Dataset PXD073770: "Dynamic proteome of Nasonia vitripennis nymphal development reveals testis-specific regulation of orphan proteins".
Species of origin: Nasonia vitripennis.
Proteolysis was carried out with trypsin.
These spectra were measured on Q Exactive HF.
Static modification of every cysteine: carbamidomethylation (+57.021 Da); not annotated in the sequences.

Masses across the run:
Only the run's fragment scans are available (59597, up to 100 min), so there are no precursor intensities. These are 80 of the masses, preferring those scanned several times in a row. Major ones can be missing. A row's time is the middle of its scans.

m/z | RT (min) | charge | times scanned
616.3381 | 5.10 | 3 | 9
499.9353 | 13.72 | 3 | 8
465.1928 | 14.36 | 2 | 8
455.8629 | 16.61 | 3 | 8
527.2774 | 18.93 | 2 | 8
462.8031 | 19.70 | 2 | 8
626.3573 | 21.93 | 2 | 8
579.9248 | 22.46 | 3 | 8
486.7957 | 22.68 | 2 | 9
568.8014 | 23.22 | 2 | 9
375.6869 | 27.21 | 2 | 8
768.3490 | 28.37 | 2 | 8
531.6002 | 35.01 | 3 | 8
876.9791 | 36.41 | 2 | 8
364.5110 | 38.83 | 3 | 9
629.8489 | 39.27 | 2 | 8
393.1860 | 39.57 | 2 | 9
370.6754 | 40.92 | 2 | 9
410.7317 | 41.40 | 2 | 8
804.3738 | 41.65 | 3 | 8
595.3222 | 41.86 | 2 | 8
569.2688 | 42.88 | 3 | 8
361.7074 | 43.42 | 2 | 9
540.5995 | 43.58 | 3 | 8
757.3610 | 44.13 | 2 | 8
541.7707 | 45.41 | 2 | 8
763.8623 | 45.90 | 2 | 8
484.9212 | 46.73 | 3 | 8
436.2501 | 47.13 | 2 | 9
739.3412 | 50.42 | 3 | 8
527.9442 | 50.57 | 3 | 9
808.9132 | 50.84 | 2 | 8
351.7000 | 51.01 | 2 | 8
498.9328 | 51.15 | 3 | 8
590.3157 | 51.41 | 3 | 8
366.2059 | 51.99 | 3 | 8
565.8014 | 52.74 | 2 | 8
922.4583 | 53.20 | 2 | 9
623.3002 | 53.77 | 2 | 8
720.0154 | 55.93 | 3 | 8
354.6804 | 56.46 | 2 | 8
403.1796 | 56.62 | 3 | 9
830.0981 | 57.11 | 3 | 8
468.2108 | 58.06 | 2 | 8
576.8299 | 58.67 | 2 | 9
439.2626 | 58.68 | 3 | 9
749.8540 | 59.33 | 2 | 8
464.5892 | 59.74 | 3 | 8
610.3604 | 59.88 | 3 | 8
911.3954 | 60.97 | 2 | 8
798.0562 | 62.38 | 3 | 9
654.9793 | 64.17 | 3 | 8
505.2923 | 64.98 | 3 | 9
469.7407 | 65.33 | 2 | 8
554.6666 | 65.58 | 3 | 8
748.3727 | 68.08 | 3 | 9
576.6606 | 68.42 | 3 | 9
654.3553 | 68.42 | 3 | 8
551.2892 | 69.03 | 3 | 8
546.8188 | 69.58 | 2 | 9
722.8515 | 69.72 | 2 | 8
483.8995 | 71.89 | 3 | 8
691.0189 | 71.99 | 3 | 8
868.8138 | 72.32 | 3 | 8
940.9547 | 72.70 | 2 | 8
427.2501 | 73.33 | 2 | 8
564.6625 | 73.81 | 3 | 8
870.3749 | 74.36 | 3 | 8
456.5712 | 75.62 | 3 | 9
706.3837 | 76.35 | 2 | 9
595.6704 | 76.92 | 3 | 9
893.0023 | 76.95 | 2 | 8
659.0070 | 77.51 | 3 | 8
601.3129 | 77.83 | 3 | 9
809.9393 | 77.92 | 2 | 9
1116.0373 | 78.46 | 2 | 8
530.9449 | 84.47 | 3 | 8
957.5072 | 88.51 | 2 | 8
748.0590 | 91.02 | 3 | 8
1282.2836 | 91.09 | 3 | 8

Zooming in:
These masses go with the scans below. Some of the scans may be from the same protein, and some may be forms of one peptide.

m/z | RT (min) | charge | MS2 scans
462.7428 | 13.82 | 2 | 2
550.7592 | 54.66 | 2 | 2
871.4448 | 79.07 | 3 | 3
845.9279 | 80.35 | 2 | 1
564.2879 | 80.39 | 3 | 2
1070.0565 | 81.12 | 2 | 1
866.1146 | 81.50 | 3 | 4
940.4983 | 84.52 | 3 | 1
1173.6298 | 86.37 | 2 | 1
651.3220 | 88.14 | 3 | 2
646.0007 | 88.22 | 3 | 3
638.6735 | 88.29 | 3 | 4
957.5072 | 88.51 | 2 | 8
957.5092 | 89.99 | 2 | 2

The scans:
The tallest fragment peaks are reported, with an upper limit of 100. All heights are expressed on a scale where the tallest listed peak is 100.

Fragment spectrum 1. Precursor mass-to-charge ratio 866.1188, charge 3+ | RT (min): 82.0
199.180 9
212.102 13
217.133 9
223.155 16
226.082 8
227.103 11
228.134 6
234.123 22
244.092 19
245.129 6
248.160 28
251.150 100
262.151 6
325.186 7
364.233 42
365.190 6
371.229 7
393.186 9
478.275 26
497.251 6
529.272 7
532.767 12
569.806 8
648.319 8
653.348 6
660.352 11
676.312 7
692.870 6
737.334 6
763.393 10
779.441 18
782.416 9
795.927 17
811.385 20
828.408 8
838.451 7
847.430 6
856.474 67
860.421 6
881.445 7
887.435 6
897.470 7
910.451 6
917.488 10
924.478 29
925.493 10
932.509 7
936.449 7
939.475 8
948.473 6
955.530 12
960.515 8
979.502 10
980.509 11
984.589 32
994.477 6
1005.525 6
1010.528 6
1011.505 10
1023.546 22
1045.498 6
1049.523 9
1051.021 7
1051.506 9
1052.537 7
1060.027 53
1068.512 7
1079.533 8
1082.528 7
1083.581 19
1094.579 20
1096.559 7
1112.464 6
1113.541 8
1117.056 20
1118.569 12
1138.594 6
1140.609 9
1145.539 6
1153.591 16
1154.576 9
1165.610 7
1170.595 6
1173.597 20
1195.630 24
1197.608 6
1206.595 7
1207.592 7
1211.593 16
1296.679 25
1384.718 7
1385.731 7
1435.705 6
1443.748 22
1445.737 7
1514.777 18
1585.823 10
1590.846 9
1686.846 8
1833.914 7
Peaks accounted for: 212.102 = int. NP; 223.155 = a2; 228.134 = int. IN; 248.160 = y2; 251.150 = b2; 325.186 = int. INP; 364.233 = b3; 365.190 = int. HIN; 478.275 = b4; 497.251 = b9-H2O 2+; 532.767 = b10-H2O 2+; 648.319 = y5; 763.393 = b7; 811.385 = y6; 828.408 = b16-NH3 2+; 860.421 = p-NH3 3+; 910.451 = b8; 924.478 = y7; 994.477 = b9-NH3; 1005.525 = y8-H2O; 1011.505 = b9; 1023.546 = y8; 1051.021 = y19-H2O 2+; 1051.506 = y19-NH3 2+; 1060.027 = y19 2+; 1082.528 = b10; 1094.579 = y9; 1117.056 = y20 2+; 1153.591 = b11; 1173.597 = y21 2+; 1195.630 = y10; 1296.679 = y11; 1443.748 = y12; 1514.777 = y13; 1585.823 = y14; 1686.846 = y15; 1833.914 = y16
Proposed sequence: IHINPGMFTAAFTTAVIYREDTK
Est. probability: 90%
Lower-ranked matches: none
From: Uncharacterized protein (A0A7M7IX93)

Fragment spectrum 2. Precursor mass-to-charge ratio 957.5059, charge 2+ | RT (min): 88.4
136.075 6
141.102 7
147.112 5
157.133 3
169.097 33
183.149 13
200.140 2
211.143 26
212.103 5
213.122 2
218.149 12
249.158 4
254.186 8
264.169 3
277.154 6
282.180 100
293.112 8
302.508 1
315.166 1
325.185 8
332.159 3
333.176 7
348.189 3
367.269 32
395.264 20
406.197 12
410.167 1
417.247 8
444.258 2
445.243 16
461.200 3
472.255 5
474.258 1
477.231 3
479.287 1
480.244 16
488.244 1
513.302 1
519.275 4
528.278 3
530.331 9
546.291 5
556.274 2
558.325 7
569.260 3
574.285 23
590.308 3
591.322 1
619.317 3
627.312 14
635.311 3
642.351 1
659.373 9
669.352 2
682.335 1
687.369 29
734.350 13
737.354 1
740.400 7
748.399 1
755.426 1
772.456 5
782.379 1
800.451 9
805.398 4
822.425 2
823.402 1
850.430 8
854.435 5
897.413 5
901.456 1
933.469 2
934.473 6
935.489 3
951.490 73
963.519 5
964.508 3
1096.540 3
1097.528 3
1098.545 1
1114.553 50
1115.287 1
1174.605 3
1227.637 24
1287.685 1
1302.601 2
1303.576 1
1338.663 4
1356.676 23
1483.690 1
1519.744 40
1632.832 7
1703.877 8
Peaks accounted for: 136.075 = immonium Y; 141.102 = int. PA-CO; 147.112 = y1; 169.097 = int. PA; 183.149 = a2; 200.140 = y2-H2O; 211.143 = b2; 212.103 = int. PN; 218.149 = y2; 249.158 = int. IY-CO; 254.186 = a3; 264.169 = b3-H2O; 277.154 = int. IY; 282.180 = b3; 293.112 = int. YE; 315.166 = y3-H2O; 325.185 = int. PNL; 333.176 = y3; 348.189 = int. AIY; 367.269 = a4; 395.264 = b4; 406.197 = int. IYE; 410.167 = int. FFD; 445.243 = int. PAIY; 472.255 = int. PNLF; 477.231 = int. AIYE; 480.244 = y4; 530.331 = a5; 558.325 = b5; 569.260 = int. YEIY; 574.285 = int. PAIYE; 619.317 = int. PNLFF; 627.312 = y5; 659.373 = a6; 669.352 = b6-H2O; 687.369 = b6; 734.350 = int. PNLFFD; 740.400 = y6; 772.456 = a7; 800.451 = b7; 854.435 = y7; 951.490 = y8; 963.519 = b8; 1096.540 = y9-H2O; 1097.528 = y9-NH3; 1114.553 = y9; 1174.605 = b10; 1227.637 = y10; 1287.685 = b11; 1338.663 = y11-H2O; 1356.676 = y11; 1519.744 = y12; 1632.832 = y13; 1703.877 = y14
Proposed sequence: LPAIYEIYPNLFFDAK
Est. probability: 99%
Lower-ranked matches: none
From: Uncharacterized protein (A0A7M7IX93)

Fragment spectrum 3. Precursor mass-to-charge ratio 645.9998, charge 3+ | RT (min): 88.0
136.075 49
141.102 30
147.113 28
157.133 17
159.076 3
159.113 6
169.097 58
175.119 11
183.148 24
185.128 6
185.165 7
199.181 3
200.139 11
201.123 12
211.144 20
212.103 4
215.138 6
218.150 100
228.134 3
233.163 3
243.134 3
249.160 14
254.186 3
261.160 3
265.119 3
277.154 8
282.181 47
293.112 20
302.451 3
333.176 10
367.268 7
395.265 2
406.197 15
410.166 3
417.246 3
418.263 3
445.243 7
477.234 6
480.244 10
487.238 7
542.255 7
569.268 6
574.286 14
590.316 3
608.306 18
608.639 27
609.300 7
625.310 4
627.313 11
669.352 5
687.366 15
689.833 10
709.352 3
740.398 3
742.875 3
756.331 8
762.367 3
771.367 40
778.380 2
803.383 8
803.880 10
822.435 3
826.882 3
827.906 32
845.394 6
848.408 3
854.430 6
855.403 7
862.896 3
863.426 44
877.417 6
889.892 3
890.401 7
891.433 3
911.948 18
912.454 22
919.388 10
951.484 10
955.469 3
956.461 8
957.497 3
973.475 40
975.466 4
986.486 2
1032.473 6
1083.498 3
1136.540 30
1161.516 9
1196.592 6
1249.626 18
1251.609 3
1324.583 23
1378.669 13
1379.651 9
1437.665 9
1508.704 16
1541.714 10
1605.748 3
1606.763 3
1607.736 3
Peaks accounted for: -
Proposed sequence: unknown

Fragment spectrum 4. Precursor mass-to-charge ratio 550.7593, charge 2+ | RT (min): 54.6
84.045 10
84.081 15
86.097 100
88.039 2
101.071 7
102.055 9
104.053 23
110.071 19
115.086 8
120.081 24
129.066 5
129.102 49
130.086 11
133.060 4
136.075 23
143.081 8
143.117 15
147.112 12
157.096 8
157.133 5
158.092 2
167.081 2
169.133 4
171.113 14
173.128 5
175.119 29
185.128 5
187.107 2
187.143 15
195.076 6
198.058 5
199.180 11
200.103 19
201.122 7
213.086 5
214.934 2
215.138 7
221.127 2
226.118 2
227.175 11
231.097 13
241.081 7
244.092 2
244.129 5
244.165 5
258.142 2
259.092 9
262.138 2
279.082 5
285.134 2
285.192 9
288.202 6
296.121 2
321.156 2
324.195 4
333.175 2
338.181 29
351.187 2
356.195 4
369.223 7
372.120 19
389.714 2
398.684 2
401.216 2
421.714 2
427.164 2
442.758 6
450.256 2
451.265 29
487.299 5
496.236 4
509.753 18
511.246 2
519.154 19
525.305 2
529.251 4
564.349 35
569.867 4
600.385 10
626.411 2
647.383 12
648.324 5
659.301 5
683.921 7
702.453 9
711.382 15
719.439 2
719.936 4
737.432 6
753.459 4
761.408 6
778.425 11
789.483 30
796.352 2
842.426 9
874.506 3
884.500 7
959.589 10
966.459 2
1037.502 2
Peaks accounted for: 84.045 = immonium E-H2O; 86.097 = immonium L/I; 102.055 = a1; 104.053 = immonium M; 136.075 = immonium Y; 158.092 = y1-NH3; 175.119 = y1; 231.097 = a2; 241.081 = b2-H2O; 259.092 = b2; 321.156 = y2-NH3; 324.195 = y5-CH4SO 2+; 338.181 = y2; 356.195 = y5 2+; 372.120 = b3-H2O; 389.714 = y6-CH4SO 2+; 421.714 = y6 2+; 451.265 = y3; 519.154 = b4-H2O; 564.349 = y4; 647.383 = y5-CH4SO; 711.382 = y5; 778.425 = y6-CH4SO; 842.426 = y6
Proposed sequence: EEMM[Oxidation]LLYR
Est. probability: 99%
Lower-ranked matches: none
From: Uncharacterized protein (A0A7M7IX93)
Apparently also in the isolation window: AAGLSTTIVIR (2+), giving 143.081 = b2; 200.103 = b3; 288.202 = y2; 702.453 = y6; 789.483 = y7; 959.589 = y9

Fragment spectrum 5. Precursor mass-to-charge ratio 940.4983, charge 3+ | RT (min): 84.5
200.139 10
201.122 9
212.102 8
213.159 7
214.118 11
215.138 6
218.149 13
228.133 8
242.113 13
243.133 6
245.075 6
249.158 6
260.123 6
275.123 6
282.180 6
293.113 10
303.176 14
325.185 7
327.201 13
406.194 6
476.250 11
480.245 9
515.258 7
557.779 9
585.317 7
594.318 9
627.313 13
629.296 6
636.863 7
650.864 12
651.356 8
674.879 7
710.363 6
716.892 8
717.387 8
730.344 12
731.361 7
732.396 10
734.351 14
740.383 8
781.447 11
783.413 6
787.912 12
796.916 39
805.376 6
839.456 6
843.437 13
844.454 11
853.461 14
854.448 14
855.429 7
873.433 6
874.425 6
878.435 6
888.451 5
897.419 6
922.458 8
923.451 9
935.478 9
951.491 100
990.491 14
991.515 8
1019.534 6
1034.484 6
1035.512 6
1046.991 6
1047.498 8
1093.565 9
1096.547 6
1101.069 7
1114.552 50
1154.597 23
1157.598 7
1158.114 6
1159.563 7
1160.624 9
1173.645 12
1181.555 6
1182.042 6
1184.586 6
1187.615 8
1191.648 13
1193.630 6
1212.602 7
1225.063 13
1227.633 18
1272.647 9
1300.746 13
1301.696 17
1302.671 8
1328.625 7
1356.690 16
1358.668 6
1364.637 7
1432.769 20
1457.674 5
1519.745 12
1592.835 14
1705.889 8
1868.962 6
Compared with scan 2, the neutral mass is about 905.48 Da heavier. Recurring here: that scan's y5, y6, y7, y8, y9, y10, y11 and y12. Moved by the same mass: scan 2's b6 to 1592.835 (b13 here), b8 to 1868.962 (b15 here).
Peaks accounted for: 200.139 = y2-H2O; 201.122 = y2-NH3; 212.102 = int. PN; 215.138 = int. EI-CO; 218.149 = y2; 228.133 = int. NL; 243.133 = int. EI; 245.075 = b2; 282.180 = int. LPA; 293.113 = int. YE; 325.185 = int. PNL; 406.194 = int. IYE; 476.250 = y8 2+; 480.245 = y4; 557.779 = y9 2+; 585.317 = b10-H2O 2+; 594.318 = b10 2+; 627.313 = y5; 650.864 = b11 2+; 732.396 = b12 2+; 734.351 = int. PNLFFD; 740.383 = y6; 787.912 = b13-H2O 2+; 796.916 = b13 2+; 843.437 = y14-H2O 2+; 844.454 = b14-H2O 2+; 853.461 = b14 2+; 854.448 = y7; 888.451 = b7-H2O; 951.491 = y8; 1019.534 = b8; 1096.547 = y9-H2O; 1114.552 = y9; 1173.645 = y19 2+; 1227.633 = y10; 1356.690 = y11; 1519.745 = y12; 1592.835 = b13; 1705.889 = b14; 1868.962 = b15
Proposed sequence: EDTKYIRLPAIYEIYPNLFFDAK
Est. probability: 99%
Lower-ranked matches: none
From: Uncharacterized protein (A0A7M7IX93)

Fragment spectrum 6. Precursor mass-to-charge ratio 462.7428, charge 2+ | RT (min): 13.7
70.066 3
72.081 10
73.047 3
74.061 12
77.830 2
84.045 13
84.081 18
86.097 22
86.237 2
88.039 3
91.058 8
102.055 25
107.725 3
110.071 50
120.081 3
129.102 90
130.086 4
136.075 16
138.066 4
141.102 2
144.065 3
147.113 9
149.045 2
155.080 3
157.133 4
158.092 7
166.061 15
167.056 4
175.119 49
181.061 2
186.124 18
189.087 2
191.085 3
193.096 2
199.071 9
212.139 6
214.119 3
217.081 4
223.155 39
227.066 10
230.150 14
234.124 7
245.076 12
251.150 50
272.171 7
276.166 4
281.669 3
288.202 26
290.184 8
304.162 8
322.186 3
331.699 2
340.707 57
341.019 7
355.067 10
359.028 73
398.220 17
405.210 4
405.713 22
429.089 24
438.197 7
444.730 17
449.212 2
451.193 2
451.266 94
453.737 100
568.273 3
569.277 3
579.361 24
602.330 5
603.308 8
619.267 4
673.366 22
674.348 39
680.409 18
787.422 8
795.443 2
Peaks accounted for: 74.061 = immonium T; 84.045 = immonium E-H2O; 84.081 = immonium K-NH3; 86.097 = immonium L/I; 88.039 = immonium D; 102.055 = a1; 136.075 = immonium Y; 158.092 = y1-NH3; 175.119 = y1; 212.139 = int. TK-H2O; 217.081 = a2; 227.066 = b2-H2O; 230.150 = int. TK; 245.076 = b2; 281.669 = y4-NH3 2+; 288.202 = y2; 290.184 = y4 2+; 331.699 = y5-H2O 2+; 340.707 = y5 2+; 398.220 = y6 2+; 451.266 = y3; 453.737 = p-H2O 2+; 579.361 = y4; 619.267 = b5-H2O; 680.409 = y5
Proposed sequence: EDTKYIR
Est. probability: 99%
Lower-ranked matches: none
From: Uncharacterized protein (A0A7M7IX93)

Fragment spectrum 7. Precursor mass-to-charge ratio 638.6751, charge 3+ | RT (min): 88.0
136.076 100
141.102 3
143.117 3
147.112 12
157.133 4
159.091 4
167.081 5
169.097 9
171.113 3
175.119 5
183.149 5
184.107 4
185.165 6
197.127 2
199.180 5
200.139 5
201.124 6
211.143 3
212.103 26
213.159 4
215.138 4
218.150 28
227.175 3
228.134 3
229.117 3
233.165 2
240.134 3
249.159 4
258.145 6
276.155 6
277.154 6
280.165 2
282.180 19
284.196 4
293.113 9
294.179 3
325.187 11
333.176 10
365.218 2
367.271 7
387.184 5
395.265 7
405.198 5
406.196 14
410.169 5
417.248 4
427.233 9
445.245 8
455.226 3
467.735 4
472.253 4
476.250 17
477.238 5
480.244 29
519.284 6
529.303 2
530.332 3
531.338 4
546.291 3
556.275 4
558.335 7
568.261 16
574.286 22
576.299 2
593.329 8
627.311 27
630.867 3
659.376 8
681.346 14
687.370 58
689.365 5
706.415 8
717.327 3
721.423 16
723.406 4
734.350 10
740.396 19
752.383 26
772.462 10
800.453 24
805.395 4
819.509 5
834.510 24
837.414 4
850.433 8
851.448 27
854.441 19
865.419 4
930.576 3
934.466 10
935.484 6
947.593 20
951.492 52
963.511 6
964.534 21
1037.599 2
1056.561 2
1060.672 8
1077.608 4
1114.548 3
Same neutral mass as scan 2, in a different charge state and at about the same time. Shared peaks include scan 2's y2, y3, y4, y5, y6, y7, y8 and y9.
Peaks accounted for: 136.076 = immonium Y; 141.102 = int. PA-CO; 147.112 = y1; 169.097 = int. PA; 183.149 = a2; 184.107 = int. PN-CO; 200.139 = y2-H2O; 201.124 = y2-NH3; 211.143 = b2; 212.103 = int. PN; 218.150 = y2; 228.134 = int. NL; 249.159 = int. IY-CO; 277.154 = int. IY; 282.180 = b3; 293.113 = int. YE; 325.187 = int. PNL; 333.176 = y3; 367.271 = a4; 395.265 = b4; 406.196 = int. IYE; 410.169 = int. FFD; 445.245 = int. PAIY; 467.735 = y8-NH3 2+; 472.253 = int. PNLF; 476.250 = y8 2+; 480.244 = y4; 519.284 = int. IYEI; 574.286 = int. PAIYE; 627.311 = y5; 659.376 = a6; 687.370 = b6; 734.350 = int. PNLFFD; 740.396 = y6; 772.462 = a7; 800.453 = b7; 837.414 = y7-NH3; 854.441 = y7; 934.466 = y8-NH3; 951.492 = y8; 963.511 = b8; 1114.548 = y9
Proposed sequence: LPAIYEIYPNLFFDAK
Est. probability: 99%
Lower-ranked matches: none
From: Uncharacterized protein (A0A7M7IX93)

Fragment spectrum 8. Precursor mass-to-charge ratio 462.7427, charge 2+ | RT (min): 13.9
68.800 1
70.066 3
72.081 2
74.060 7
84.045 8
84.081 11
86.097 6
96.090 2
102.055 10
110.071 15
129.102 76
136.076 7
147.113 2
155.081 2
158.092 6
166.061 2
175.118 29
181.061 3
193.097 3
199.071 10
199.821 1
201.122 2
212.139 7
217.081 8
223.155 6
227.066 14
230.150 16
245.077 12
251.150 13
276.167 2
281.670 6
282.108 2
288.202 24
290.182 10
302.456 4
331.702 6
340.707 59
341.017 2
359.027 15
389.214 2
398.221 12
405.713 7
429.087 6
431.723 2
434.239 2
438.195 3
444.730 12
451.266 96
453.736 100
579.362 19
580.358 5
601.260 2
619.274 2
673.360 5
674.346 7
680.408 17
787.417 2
Same precursor as scan 6 and at about the same time. Shared peaks include scan 6's y1, y2, y3, y4, y4 2+, y5, y5 2+ and y6 2+.
Peaks accounted for: 74.060 = immonium T; 84.045 = immonium E-H2O; 84.081 = immonium K-NH3; 86.097 = immonium L/I; 102.055 = a1; 136.076 = immonium Y; 158.092 = y1-NH3; 175.118 = y1; 212.139 = int. TK-H2O; 217.081 = a2; 227.066 = b2-H2O; 230.150 = int. TK; 245.077 = b2; 281.670 = y4-NH3 2+; 288.202 = y2; 290.182 = y4 2+; 331.702 = y5-H2O 2+; 340.707 = y5 2+; 389.214 = y6-H2O 2+; 398.221 = y6 2+; 434.239 = y3-NH3; 451.266 = y3; 453.736 = p-H2O 2+; 579.362 = y4; 619.274 = b5-H2O; 680.408 = y5
Proposed sequence: EDTKYIR
Est. probability: 99%
Lower-ranked matches: none
From: Uncharacterized protein (A0A7M7IX93)

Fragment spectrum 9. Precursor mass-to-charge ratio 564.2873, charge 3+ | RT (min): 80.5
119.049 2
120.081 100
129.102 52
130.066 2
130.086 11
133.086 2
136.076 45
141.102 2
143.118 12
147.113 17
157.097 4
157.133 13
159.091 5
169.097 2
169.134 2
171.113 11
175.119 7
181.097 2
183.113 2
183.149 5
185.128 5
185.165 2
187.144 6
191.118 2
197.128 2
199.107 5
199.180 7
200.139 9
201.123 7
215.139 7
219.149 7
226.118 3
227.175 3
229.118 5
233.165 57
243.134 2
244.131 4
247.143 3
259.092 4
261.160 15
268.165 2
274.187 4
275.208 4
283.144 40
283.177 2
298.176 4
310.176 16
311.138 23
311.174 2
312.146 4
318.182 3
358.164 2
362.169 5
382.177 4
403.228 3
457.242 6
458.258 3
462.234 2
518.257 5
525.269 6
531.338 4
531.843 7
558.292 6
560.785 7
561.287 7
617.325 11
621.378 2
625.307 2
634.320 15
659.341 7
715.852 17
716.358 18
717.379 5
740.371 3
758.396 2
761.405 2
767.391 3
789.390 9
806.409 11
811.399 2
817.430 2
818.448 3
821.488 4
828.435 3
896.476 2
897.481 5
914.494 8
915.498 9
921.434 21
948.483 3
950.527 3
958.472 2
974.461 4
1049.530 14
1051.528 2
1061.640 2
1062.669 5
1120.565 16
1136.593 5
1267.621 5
Peaks accounted for: 120.081 = immonium F; 129.102 = y1-H2O; 130.086 = y1-NH3; 136.076 = immonium Y; 147.113 = y1; 200.139 = int. AK; 233.165 = a2; 244.131 = int. KD; 261.160 = b2; 283.144 = int. FY-CO; 310.176 = y2; 311.138 = int. FY; 382.177 = int. YFA; 457.242 = y3; 462.234 = int. FAKD; 525.269 = y8 2+; 558.292 = y4; 560.785 = y9 2+; 561.287 = y9 2+ 13C; 634.320 = y10 2+; 659.341 = y5; 715.852 = y11 2+; 716.358 = y11 2+ 13C; 789.390 = y12 2+; 806.409 = y6; 921.434 = y7; 1049.530 = y8; 1120.565 = y9
Proposed sequence: LFYFAKDFTTFYK
Est. probability: 99%
Lower-ranked matches: none
From: Uncharacterized protein (A0A7M7IX93)

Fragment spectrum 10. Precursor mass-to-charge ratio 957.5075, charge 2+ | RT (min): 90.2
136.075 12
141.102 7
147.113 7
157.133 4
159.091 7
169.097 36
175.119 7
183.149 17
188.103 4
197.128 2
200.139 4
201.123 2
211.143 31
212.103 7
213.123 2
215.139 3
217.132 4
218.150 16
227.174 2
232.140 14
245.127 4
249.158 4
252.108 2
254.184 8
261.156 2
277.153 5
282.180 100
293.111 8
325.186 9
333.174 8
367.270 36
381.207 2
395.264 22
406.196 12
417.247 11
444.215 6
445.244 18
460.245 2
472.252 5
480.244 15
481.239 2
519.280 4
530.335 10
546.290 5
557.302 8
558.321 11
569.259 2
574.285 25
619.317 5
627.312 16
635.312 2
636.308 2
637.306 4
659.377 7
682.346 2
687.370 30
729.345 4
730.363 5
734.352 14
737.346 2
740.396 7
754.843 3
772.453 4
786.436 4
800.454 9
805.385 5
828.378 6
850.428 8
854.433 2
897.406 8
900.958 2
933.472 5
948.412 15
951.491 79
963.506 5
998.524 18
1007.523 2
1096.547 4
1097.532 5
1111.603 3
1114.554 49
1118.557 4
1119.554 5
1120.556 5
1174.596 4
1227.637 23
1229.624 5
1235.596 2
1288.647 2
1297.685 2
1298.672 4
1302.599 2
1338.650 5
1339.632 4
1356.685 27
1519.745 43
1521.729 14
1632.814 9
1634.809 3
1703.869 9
The same neutral mass as scan 7, in a different charge state, but 2 min later. The peaks in common include scan 7's y2, y3, y4, y5, y6, y7, y8 and y9.
Peaks accounted for: 136.075 = immonium Y; 141.102 = int. PA-CO; 147.113 = y1; 169.097 = int. PA; 183.149 = a2; 200.139 = y2-H2O; 201.123 = y2-NH3; 211.143 = b2; 212.103 = int. PN; 218.150 = y2; 249.158 = int. IY-CO; 254.184 = a3; 277.153 = int. IY; 282.180 = b3; 293.111 = int. YE; 325.186 = int. PNL; 333.174 = y3; 367.270 = a4; 395.264 = b4; 406.196 = int. IYE; 445.244 = int. PAIY; 472.252 = int. PNLF; 480.244 = y4; 519.280 = int. IYEI; 530.335 = a5; 558.321 = b5; 569.259 = int. YEIY; 574.285 = int. PAIYE; 627.312 = y5; 659.377 = a6; 687.370 = b6; 734.352 = int. PNLFFD; 740.396 = y6; 772.453 = a7; 800.454 = b7; 854.433 = y7; 900.958 = y15 2+; 933.472 = y8-H2O; 951.491 = y8; 963.506 = b8; 1096.547 = y9-H2O; 1097.532 = y9-NH3; 1114.554 = y9; 1227.637 = y10; 1356.685 = y11; 1519.745 = y12; 1632.814 = y13; 1703.869 = y14
Proposed sequence: LPAIYEIYPNLFFDAK
Est. probability: 99%
Lower-ranked matches: none
From: Uncharacterized protein (A0A7M7IX93)

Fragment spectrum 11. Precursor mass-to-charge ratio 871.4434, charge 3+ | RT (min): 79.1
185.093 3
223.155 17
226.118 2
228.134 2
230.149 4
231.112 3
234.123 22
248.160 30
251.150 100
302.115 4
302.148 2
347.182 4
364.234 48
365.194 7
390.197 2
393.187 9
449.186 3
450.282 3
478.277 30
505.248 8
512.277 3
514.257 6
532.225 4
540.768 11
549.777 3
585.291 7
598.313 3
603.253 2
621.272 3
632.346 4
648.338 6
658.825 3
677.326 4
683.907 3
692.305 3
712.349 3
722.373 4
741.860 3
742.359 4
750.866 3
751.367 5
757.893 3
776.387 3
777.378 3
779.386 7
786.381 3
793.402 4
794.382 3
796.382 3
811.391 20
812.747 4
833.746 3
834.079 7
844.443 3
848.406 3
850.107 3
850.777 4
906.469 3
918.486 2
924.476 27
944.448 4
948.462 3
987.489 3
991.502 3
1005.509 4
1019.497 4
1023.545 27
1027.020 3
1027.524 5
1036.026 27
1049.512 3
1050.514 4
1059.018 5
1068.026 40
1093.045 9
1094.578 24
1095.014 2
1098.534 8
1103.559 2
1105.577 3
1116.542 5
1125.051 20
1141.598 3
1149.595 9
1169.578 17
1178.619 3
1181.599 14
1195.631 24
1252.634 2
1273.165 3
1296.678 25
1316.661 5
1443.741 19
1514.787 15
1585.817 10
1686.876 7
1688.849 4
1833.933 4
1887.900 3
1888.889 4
Against scan 1, this peptide measures about 15.97 Da heavier. The peaks in common include scan 1's y9, y10, y11, y12, y13, y14, y15 and y16. Shifted by that mass, divided by the ion's charge: scan 1's b11 to 1169.578, y19 2+ to 1068.026, y20 2+ to 1125.051, y21 2+ to 1181.599.
Peaks accounted for: 223.155 = a2; 228.134 = int. IN; 230.149 = y2-H2O; 248.160 = y2; 251.150 = b2; 302.115 = int. PGM[Oxidation]; 364.234 = b3; 365.194 = int. HIN; 390.197 = b7 2+; 449.186 = int. PGM[Oxidation]F; 450.282 = a4; 478.277 = b4; 505.248 = b9-H2O 2+; 512.277 = y8 2+; 514.257 = b9 2+; 540.768 = b10-H2O 2+; 549.777 = b10 2+; 585.291 = b11 2+; 598.313 = y10 2+; 621.272 = int. PGM[Oxidation]FTA; 632.346 = b6; 648.338 = y5; 658.825 = b12 2+; 722.373 = y12 2+; 750.866 = b14-H2O 2+; 751.367 = b14-NH3 2+; 757.893 = y13 2+; 779.386 = b7; 786.381 = b15-H2O 2+; 793.402 = y14 2+; 811.391 = y6; 833.746 = y22 3+; 834.079 = y22 3+ 13C; 850.107 = p-CH4SO 3+; 906.469 = y7-H2O; 924.476 = y7; 1019.497 = y18 2+; 1023.545 = y8; 1036.026 = y19-CH4SO 2+; 1059.018 = y19-H2O 2+; 1068.026 = y19 2+; 1093.045 = y20-CH4SO 2+; 1094.578 = y9; 1098.534 = b10; 1105.577 = b11-CH4SO; 1116.542 = y20-NH3 2+; 1125.051 = y20 2+; 1149.595 = y21-CH4SO 2+; 1169.578 = b11; 1178.619 = y10-NH3; 1181.599 = y21 2+; 1195.631 = y10; 1296.678 = y11; 1316.661 = b12; 1443.741 = y12; 1514.787 = y13; 1585.817 = y14; 1686.876 = y15; 1688.849 = b16; 1833.933 = y16
Proposed sequence: IHINPGM[Oxidation]FTAAFTTAVIYREDTK
Est. probability: 99%
Lower-ranked matches: none
From: Uncharacterized protein (A0A7M7IX93)

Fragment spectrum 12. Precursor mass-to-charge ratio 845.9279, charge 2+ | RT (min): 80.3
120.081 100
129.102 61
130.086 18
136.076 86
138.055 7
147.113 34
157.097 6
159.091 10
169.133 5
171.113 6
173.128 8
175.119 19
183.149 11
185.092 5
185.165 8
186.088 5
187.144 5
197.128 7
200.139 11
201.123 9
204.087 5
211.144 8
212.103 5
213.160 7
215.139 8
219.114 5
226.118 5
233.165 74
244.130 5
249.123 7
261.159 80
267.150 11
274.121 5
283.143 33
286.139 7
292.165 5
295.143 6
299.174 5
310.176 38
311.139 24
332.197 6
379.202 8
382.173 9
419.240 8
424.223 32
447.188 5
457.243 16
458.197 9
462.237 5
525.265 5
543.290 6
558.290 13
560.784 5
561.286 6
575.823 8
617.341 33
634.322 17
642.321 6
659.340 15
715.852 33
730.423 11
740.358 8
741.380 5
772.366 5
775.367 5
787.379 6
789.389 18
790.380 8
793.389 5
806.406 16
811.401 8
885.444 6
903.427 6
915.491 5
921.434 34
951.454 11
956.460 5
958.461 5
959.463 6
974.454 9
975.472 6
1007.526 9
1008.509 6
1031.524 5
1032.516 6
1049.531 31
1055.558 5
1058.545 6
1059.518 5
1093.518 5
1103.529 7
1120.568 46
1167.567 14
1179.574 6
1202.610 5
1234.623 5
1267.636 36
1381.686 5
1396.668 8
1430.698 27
The same neutral mass as scan 9, in a different charge state and at about the same time. Recurring here: that scan's y7, y8, y8 2+, y9, y9 2+, y10 2+, y11 2+ and y12 2+.
Peaks accounted for: 120.081 = immonium F; 129.102 = y1-H2O; 130.086 = y1-NH3; 136.076 = immonium Y; 147.113 = y1; 200.139 = int. AK; 219.114 = int. FA; 233.165 = a2; 244.130 = int. KD; 249.123 = int. FT; 261.159 = b2; 283.143 = int. FY-CO; 292.165 = y2-H2O; 310.176 = y2; 311.139 = int. FY; 382.173 = int. YFA; 424.223 = b3; 457.243 = y3; 462.237 = int. FAKD; 525.265 = y8 2+; 558.290 = y4; 560.784 = y9 2+; 561.286 = y9 2+ 13C; 634.322 = y10 2+; 642.321 = b5; 659.340 = y5; 715.852 = y11 2+; 789.389 = y12 2+; 806.406 = y6; 885.444 = b7; 903.427 = y7-H2O; 921.434 = y7; 1031.524 = y8-H2O; 1032.516 = b8; 1049.531 = y8; 1103.529 = y9-NH3; 1120.568 = y9; 1234.623 = b10; 1267.636 = y10; 1381.686 = b11; 1430.698 = y11
Proposed sequence: LFYFAKDFTTFYK
Est. probability: 99%
Lower-ranked matches: none
From: Uncharacterized protein (A0A7M7IX93)

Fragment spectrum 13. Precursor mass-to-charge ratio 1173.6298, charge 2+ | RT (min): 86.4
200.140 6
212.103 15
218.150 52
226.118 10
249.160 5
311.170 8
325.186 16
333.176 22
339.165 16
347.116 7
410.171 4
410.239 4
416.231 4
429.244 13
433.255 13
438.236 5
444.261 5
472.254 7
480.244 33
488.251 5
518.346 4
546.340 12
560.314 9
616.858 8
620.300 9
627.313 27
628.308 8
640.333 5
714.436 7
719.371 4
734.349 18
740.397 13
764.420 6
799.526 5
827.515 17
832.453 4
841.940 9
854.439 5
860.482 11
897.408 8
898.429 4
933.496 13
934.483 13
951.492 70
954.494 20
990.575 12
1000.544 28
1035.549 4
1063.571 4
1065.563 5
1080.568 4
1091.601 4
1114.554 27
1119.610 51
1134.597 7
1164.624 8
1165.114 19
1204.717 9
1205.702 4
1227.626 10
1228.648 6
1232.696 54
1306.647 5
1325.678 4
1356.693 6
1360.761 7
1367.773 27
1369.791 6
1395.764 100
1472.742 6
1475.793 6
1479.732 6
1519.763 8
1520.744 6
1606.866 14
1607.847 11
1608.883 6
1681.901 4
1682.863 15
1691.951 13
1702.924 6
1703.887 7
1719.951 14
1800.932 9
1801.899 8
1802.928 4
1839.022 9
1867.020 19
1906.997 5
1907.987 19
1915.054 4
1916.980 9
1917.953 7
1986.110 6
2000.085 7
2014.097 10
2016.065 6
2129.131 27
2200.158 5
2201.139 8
Compared with scan 7, the neutral mass is about 432.24 Da heavier. The peaks in common include scan 7's y2, y3, y4, y5, y6, y7, y8 and y9. Shifted by that mass: that scan's b3 to 714.436 (b6 here), b4 to 827.515 (b7 here), b6 to 1119.610 (b9 here), b7 to 1232.696 (b10 here), b8 to 1395.764 (b11 here).
Peaks accounted for: 200.140 = y2-H2O; 212.103 = int. PN; 218.150 = y2; 249.160 = a2; 325.186 = int. PNL; 333.176 = y3; 410.171 = int. FFD; 416.231 = b3-NH3; 433.255 = b3; 472.254 = int. PNLF; 480.244 = y4; 488.251 = int. IYPN; 518.346 = a4; 546.340 = b4; 560.314 = b9 2+; 616.858 = b10 2+; 627.313 = y5; 714.436 = b6; 734.349 = int. PNLFFD; 740.397 = y6; 827.515 = b7; 854.439 = y7; 860.482 = b14 2+; 933.496 = y8-H2O; 934.483 = y8-NH3; 951.492 = y8; 990.575 = b8; 1035.549 = y17 2+; 1114.554 = y9; 1119.610 = b9; 1164.624 = p-H2O 2+; 1165.114 = p-NH3 2+; 1204.717 = a10; 1227.626 = y10; 1232.696 = b10; 1356.693 = y11; 1367.773 = a11; 1395.764 = b11; 1475.793 = b12-NH3; 1519.763 = y12; 1606.866 = b13; 1691.951 = a14; 1702.924 = b14-NH3; 1703.887 = y14; 1719.951 = b14; 1800.932 = y15; 1839.022 = a15; 1867.020 = b15; 2014.097 = b16; 2129.131 = b17; 2200.158 = b18
Proposed sequence: YIRLPAIYEIYPNLFFDAK
Est. probability: 99%
Lower-ranked matches: none
From: Uncharacterized protein (A0A7M7IX93)
Apparently also in the isolation window: WCPSLNLDKLWTLVSEQTR (2+), giving 347.116 = b2; 620.300 = y5; 719.371 = y6; 832.453 = y7; 1360.761 = y11; 2000.085 = y17

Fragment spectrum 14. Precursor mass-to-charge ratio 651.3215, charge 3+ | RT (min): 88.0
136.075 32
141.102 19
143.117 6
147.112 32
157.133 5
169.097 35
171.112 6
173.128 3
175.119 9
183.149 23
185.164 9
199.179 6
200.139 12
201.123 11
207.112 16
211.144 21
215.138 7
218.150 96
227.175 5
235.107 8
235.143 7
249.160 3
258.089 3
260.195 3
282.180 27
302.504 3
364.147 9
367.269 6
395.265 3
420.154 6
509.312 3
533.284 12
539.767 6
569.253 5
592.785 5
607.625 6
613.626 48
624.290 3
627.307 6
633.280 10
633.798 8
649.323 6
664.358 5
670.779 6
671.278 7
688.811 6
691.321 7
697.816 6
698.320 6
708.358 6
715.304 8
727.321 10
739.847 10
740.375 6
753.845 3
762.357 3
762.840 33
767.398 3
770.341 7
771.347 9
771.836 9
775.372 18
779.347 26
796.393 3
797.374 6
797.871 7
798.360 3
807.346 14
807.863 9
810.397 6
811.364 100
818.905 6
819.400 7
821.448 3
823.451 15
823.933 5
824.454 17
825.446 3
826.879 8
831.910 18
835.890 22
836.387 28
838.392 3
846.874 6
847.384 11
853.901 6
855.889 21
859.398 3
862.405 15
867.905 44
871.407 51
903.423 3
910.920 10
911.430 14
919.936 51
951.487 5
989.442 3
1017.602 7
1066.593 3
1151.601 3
Against scan 7, this peptide measures about 37.94 Da heavier. Shared peaks include that scan's b2, b3, b4, y1, y2, y5 and y8. Shifted by that mass: that scan's b7 to 838.392.
Peaks accounted for: 136.075 = immonium Y; 147.112 = y1; 183.149 = a2; 200.139 = y2-H2O; 201.123 = y2-NH3; 211.144 = b2; 218.150 = y2; 282.180 = b3; 367.269 = a4; 395.265 = b4; 613.626 = y15 3+; 627.307 = y5; 688.811 = y11-H2O 2+; 697.816 = y11 2+; 698.320 = y11 2+ 13C; 770.341 = y12-H2O 2+; 779.347 = y12 2+; 826.879 = y13-H2O 2+; 835.890 = y13 2+; 836.387 = y13 2+ 13C; 838.392 = b7; 862.405 = y14-H2O 2+; 871.407 = y14 2+; 919.936 = y15 2+; 951.487 = y8
Proposed sequence: LPAIYEIYPNLFFDAK with a calcium ion in place of two protons (+37.947 Da) (unlocalised)
Est. probability: 90%
Lower-ranked matches: none
From: Uncharacterized protein (A0A7M7IX93)

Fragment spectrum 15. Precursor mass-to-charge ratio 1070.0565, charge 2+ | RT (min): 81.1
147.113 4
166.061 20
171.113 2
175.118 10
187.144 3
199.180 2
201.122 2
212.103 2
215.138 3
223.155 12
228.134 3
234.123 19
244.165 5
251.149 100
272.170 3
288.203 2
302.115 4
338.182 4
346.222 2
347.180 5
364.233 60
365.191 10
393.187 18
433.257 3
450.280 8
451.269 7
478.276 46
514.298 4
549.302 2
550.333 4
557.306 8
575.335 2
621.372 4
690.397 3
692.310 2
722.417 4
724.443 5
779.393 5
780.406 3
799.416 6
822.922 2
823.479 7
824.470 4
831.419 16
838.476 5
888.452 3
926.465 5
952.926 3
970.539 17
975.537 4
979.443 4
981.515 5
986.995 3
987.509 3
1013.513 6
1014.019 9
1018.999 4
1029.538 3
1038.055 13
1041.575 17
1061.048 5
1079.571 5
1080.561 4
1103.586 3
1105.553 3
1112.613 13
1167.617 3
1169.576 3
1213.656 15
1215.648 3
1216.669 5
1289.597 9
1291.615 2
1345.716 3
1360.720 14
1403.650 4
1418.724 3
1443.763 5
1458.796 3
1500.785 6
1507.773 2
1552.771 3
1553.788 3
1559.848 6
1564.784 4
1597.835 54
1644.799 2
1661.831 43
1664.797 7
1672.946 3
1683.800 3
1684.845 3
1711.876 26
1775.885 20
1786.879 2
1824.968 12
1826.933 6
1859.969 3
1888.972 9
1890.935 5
Relative to scan 11, this peptide measures about 473.21 Da lighter. The peaks in common include scan 11's b2, b3, b4, b7 and b11. Moved by the same mass: scan 11's y6 to 338.182 (y2 here), y7 to 451.269 (y3 here), y8 to 550.333 (y4 here), y9 to 621.372 (y5 here), y10 to 722.417 (y6 here).
Peaks accounted for: 171.113 = int. AV; 175.118 = y1; 212.103 = int. NP; 223.155 = a2; 228.134 = int. IN; 251.149 = b2; 302.115 = int. PGM[Oxidation]; 338.182 = y2; 346.222 = b3-H2O; 364.233 = b3; 365.191 = int. HIN; 433.257 = y3-H2O; 450.280 = a4; 451.269 = y3; 478.276 = b4; 550.333 = y4; 575.335 = b5; 621.372 = y5; 722.417 = y6; 779.393 = b7; 822.922 = y15-NH3 2+; 823.479 = y7; 831.419 = y15 2+; 888.452 = y16 2+; 926.465 = b8; 970.539 = y8; 981.515 = y18-CH4SO 2+; 1013.513 = y18 2+; 1014.019 = y18 2+ 13C; 1038.055 = p-CH4SO 2+; 1041.575 = y9; 1061.048 = p-H2O 2+; 1112.613 = y10; 1169.576 = b11; 1213.656 = y11; 1360.720 = y12; 1443.763 = y13-CH4SO; 1500.785 = y14-CH4SO; 1507.773 = y13; 1564.784 = y14; 1597.835 = y15-CH4SO; 1644.799 = y15-NH3; 1661.831 = y15; 1711.876 = y16-CH4SO; 1775.885 = y16; 1824.968 = y17-CH4SO; 1888.972 = y17
Proposed sequence: IHINPGM[Oxidation]FTAAFTTAVIYR
Est. probability: 99%
Lower-ranked matches: none
From: Uncharacterized protein (A0A7M7IX93)

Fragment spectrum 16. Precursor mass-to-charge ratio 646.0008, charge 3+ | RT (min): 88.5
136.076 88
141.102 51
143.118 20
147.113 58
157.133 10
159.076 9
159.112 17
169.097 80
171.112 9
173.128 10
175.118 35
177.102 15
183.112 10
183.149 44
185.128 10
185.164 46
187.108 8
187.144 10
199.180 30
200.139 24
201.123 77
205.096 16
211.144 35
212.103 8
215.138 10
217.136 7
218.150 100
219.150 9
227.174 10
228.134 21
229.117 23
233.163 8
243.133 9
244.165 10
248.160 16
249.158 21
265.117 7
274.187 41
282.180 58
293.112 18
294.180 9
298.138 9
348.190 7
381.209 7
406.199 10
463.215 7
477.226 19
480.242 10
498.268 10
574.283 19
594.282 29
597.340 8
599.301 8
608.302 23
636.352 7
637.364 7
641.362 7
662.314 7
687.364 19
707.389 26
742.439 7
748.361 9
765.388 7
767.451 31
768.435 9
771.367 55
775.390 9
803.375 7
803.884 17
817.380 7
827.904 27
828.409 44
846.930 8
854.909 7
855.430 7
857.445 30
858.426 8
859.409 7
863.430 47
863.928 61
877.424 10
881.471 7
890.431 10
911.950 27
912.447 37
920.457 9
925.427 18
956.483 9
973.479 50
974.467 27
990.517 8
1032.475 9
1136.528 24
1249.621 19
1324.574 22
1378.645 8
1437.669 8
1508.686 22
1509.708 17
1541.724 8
Relative to scan 7, this peptide measures about 21.98 Da heavier. The peaks in common include scan 7's b2, b3, b6, y1 and y2. Shifted by that mass: scan 7's y8 to 973.479, y9 to 1136.528.
Peaks accounted for: 136.076 = immonium Y; 147.113 = y1; 183.149 = a2; 200.139 = y2-H2O; 201.123 = y2-NH3; 211.144 = b2; 218.150 = y2; 282.180 = b3; 348.190 = int. AIY; 406.199 = int. IYE; 574.283 = int. PAIYE; 608.302 = y15 3+; 687.364 = b6; 771.367 = y12 2+; 827.904 = y13 2+; 828.409 = y13 2+ 13C; 854.909 = y14-NH3 2+; 863.430 = y14 2+; 863.928 = y14 2+ 13C; 911.950 = y15 2+; 912.447 = y15 2+ 13C; 973.479 = y8; 1136.528 = y9; 1249.621 = y10; 1378.645 = y11; 1541.724 = y12
Proposed sequence: LPAIYEIYPNLFFDAK with a sodium ion in place of a proton (+21.982 Da); the site is not settled
Est. probability: 90%
Lower-ranked matches: none
From: Uncharacterized protein (A0A7M7IX93)

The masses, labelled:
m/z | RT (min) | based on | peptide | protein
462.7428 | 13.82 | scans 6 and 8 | EDTKYIR | Uncharacterized protein (A0A7M7IX93)
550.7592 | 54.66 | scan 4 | EEMM[Oxidation]LLYR | Uncharacterized protein (A0A7M7IX93)
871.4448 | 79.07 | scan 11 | IHINPGM[Oxidation]FTAAFTTAVIYREDTK | Uncharacterized protein (A0A7M7IX93)
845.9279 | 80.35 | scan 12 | LFYFAKDFTTFYK | Uncharacterized protein (A0A7M7IX93)
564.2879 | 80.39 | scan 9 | LFYFAKDFTTFYK | Uncharacterized protein (A0A7M7IX93)
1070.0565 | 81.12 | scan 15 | IHINPGM[Oxidation]FTAAFTTAVIYR | Uncharacterized protein (A0A7M7IX93)
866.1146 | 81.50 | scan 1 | IHINPGMFTAAFTTAVIYREDTK | Uncharacterized protein (A0A7M7IX93)
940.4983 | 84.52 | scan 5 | EDTKYIRLPAIYEIYPNLFFDAK | Uncharacterized protein (A0A7M7IX93)
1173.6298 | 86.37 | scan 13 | YIRLPAIYEIYPNLFFDAK | Uncharacterized protein (A0A7M7IX93)
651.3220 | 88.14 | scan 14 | LPAIYEIYPNLFFDAK with a calcium ion in place of two protons (+37.947 Da) (unlocalised) | Uncharacterized protein (A0A7M7IX93)
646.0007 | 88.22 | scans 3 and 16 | LPAIYEIYPNLFFDAK and a sodium ion in place of a proton (+21.982 Da), position not fixed by the fragments | Uncharacterized protein (A0A7M7IX93)
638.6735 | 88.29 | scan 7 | LPAIYEIYPNLFFDAK | Uncharacterized protein (A0A7M7IX93)
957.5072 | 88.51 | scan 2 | LPAIYEIYPNLFFDAK | Uncharacterized protein (A0A7M7IX93)
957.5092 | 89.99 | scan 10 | LPAIYEIYPNLFFDAK | Uncharacterized protein (A0A7M7IX93)

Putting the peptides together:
- Scans 1, 2, 4, 5, 6, 7, 8, 9, 10, 11, 12, 13, 14, 15 and 16: 8 peptides of Uncharacterized protein (A0A7M7IX93). These scans cover residues 106-126 and 133-174 of its 698 residues.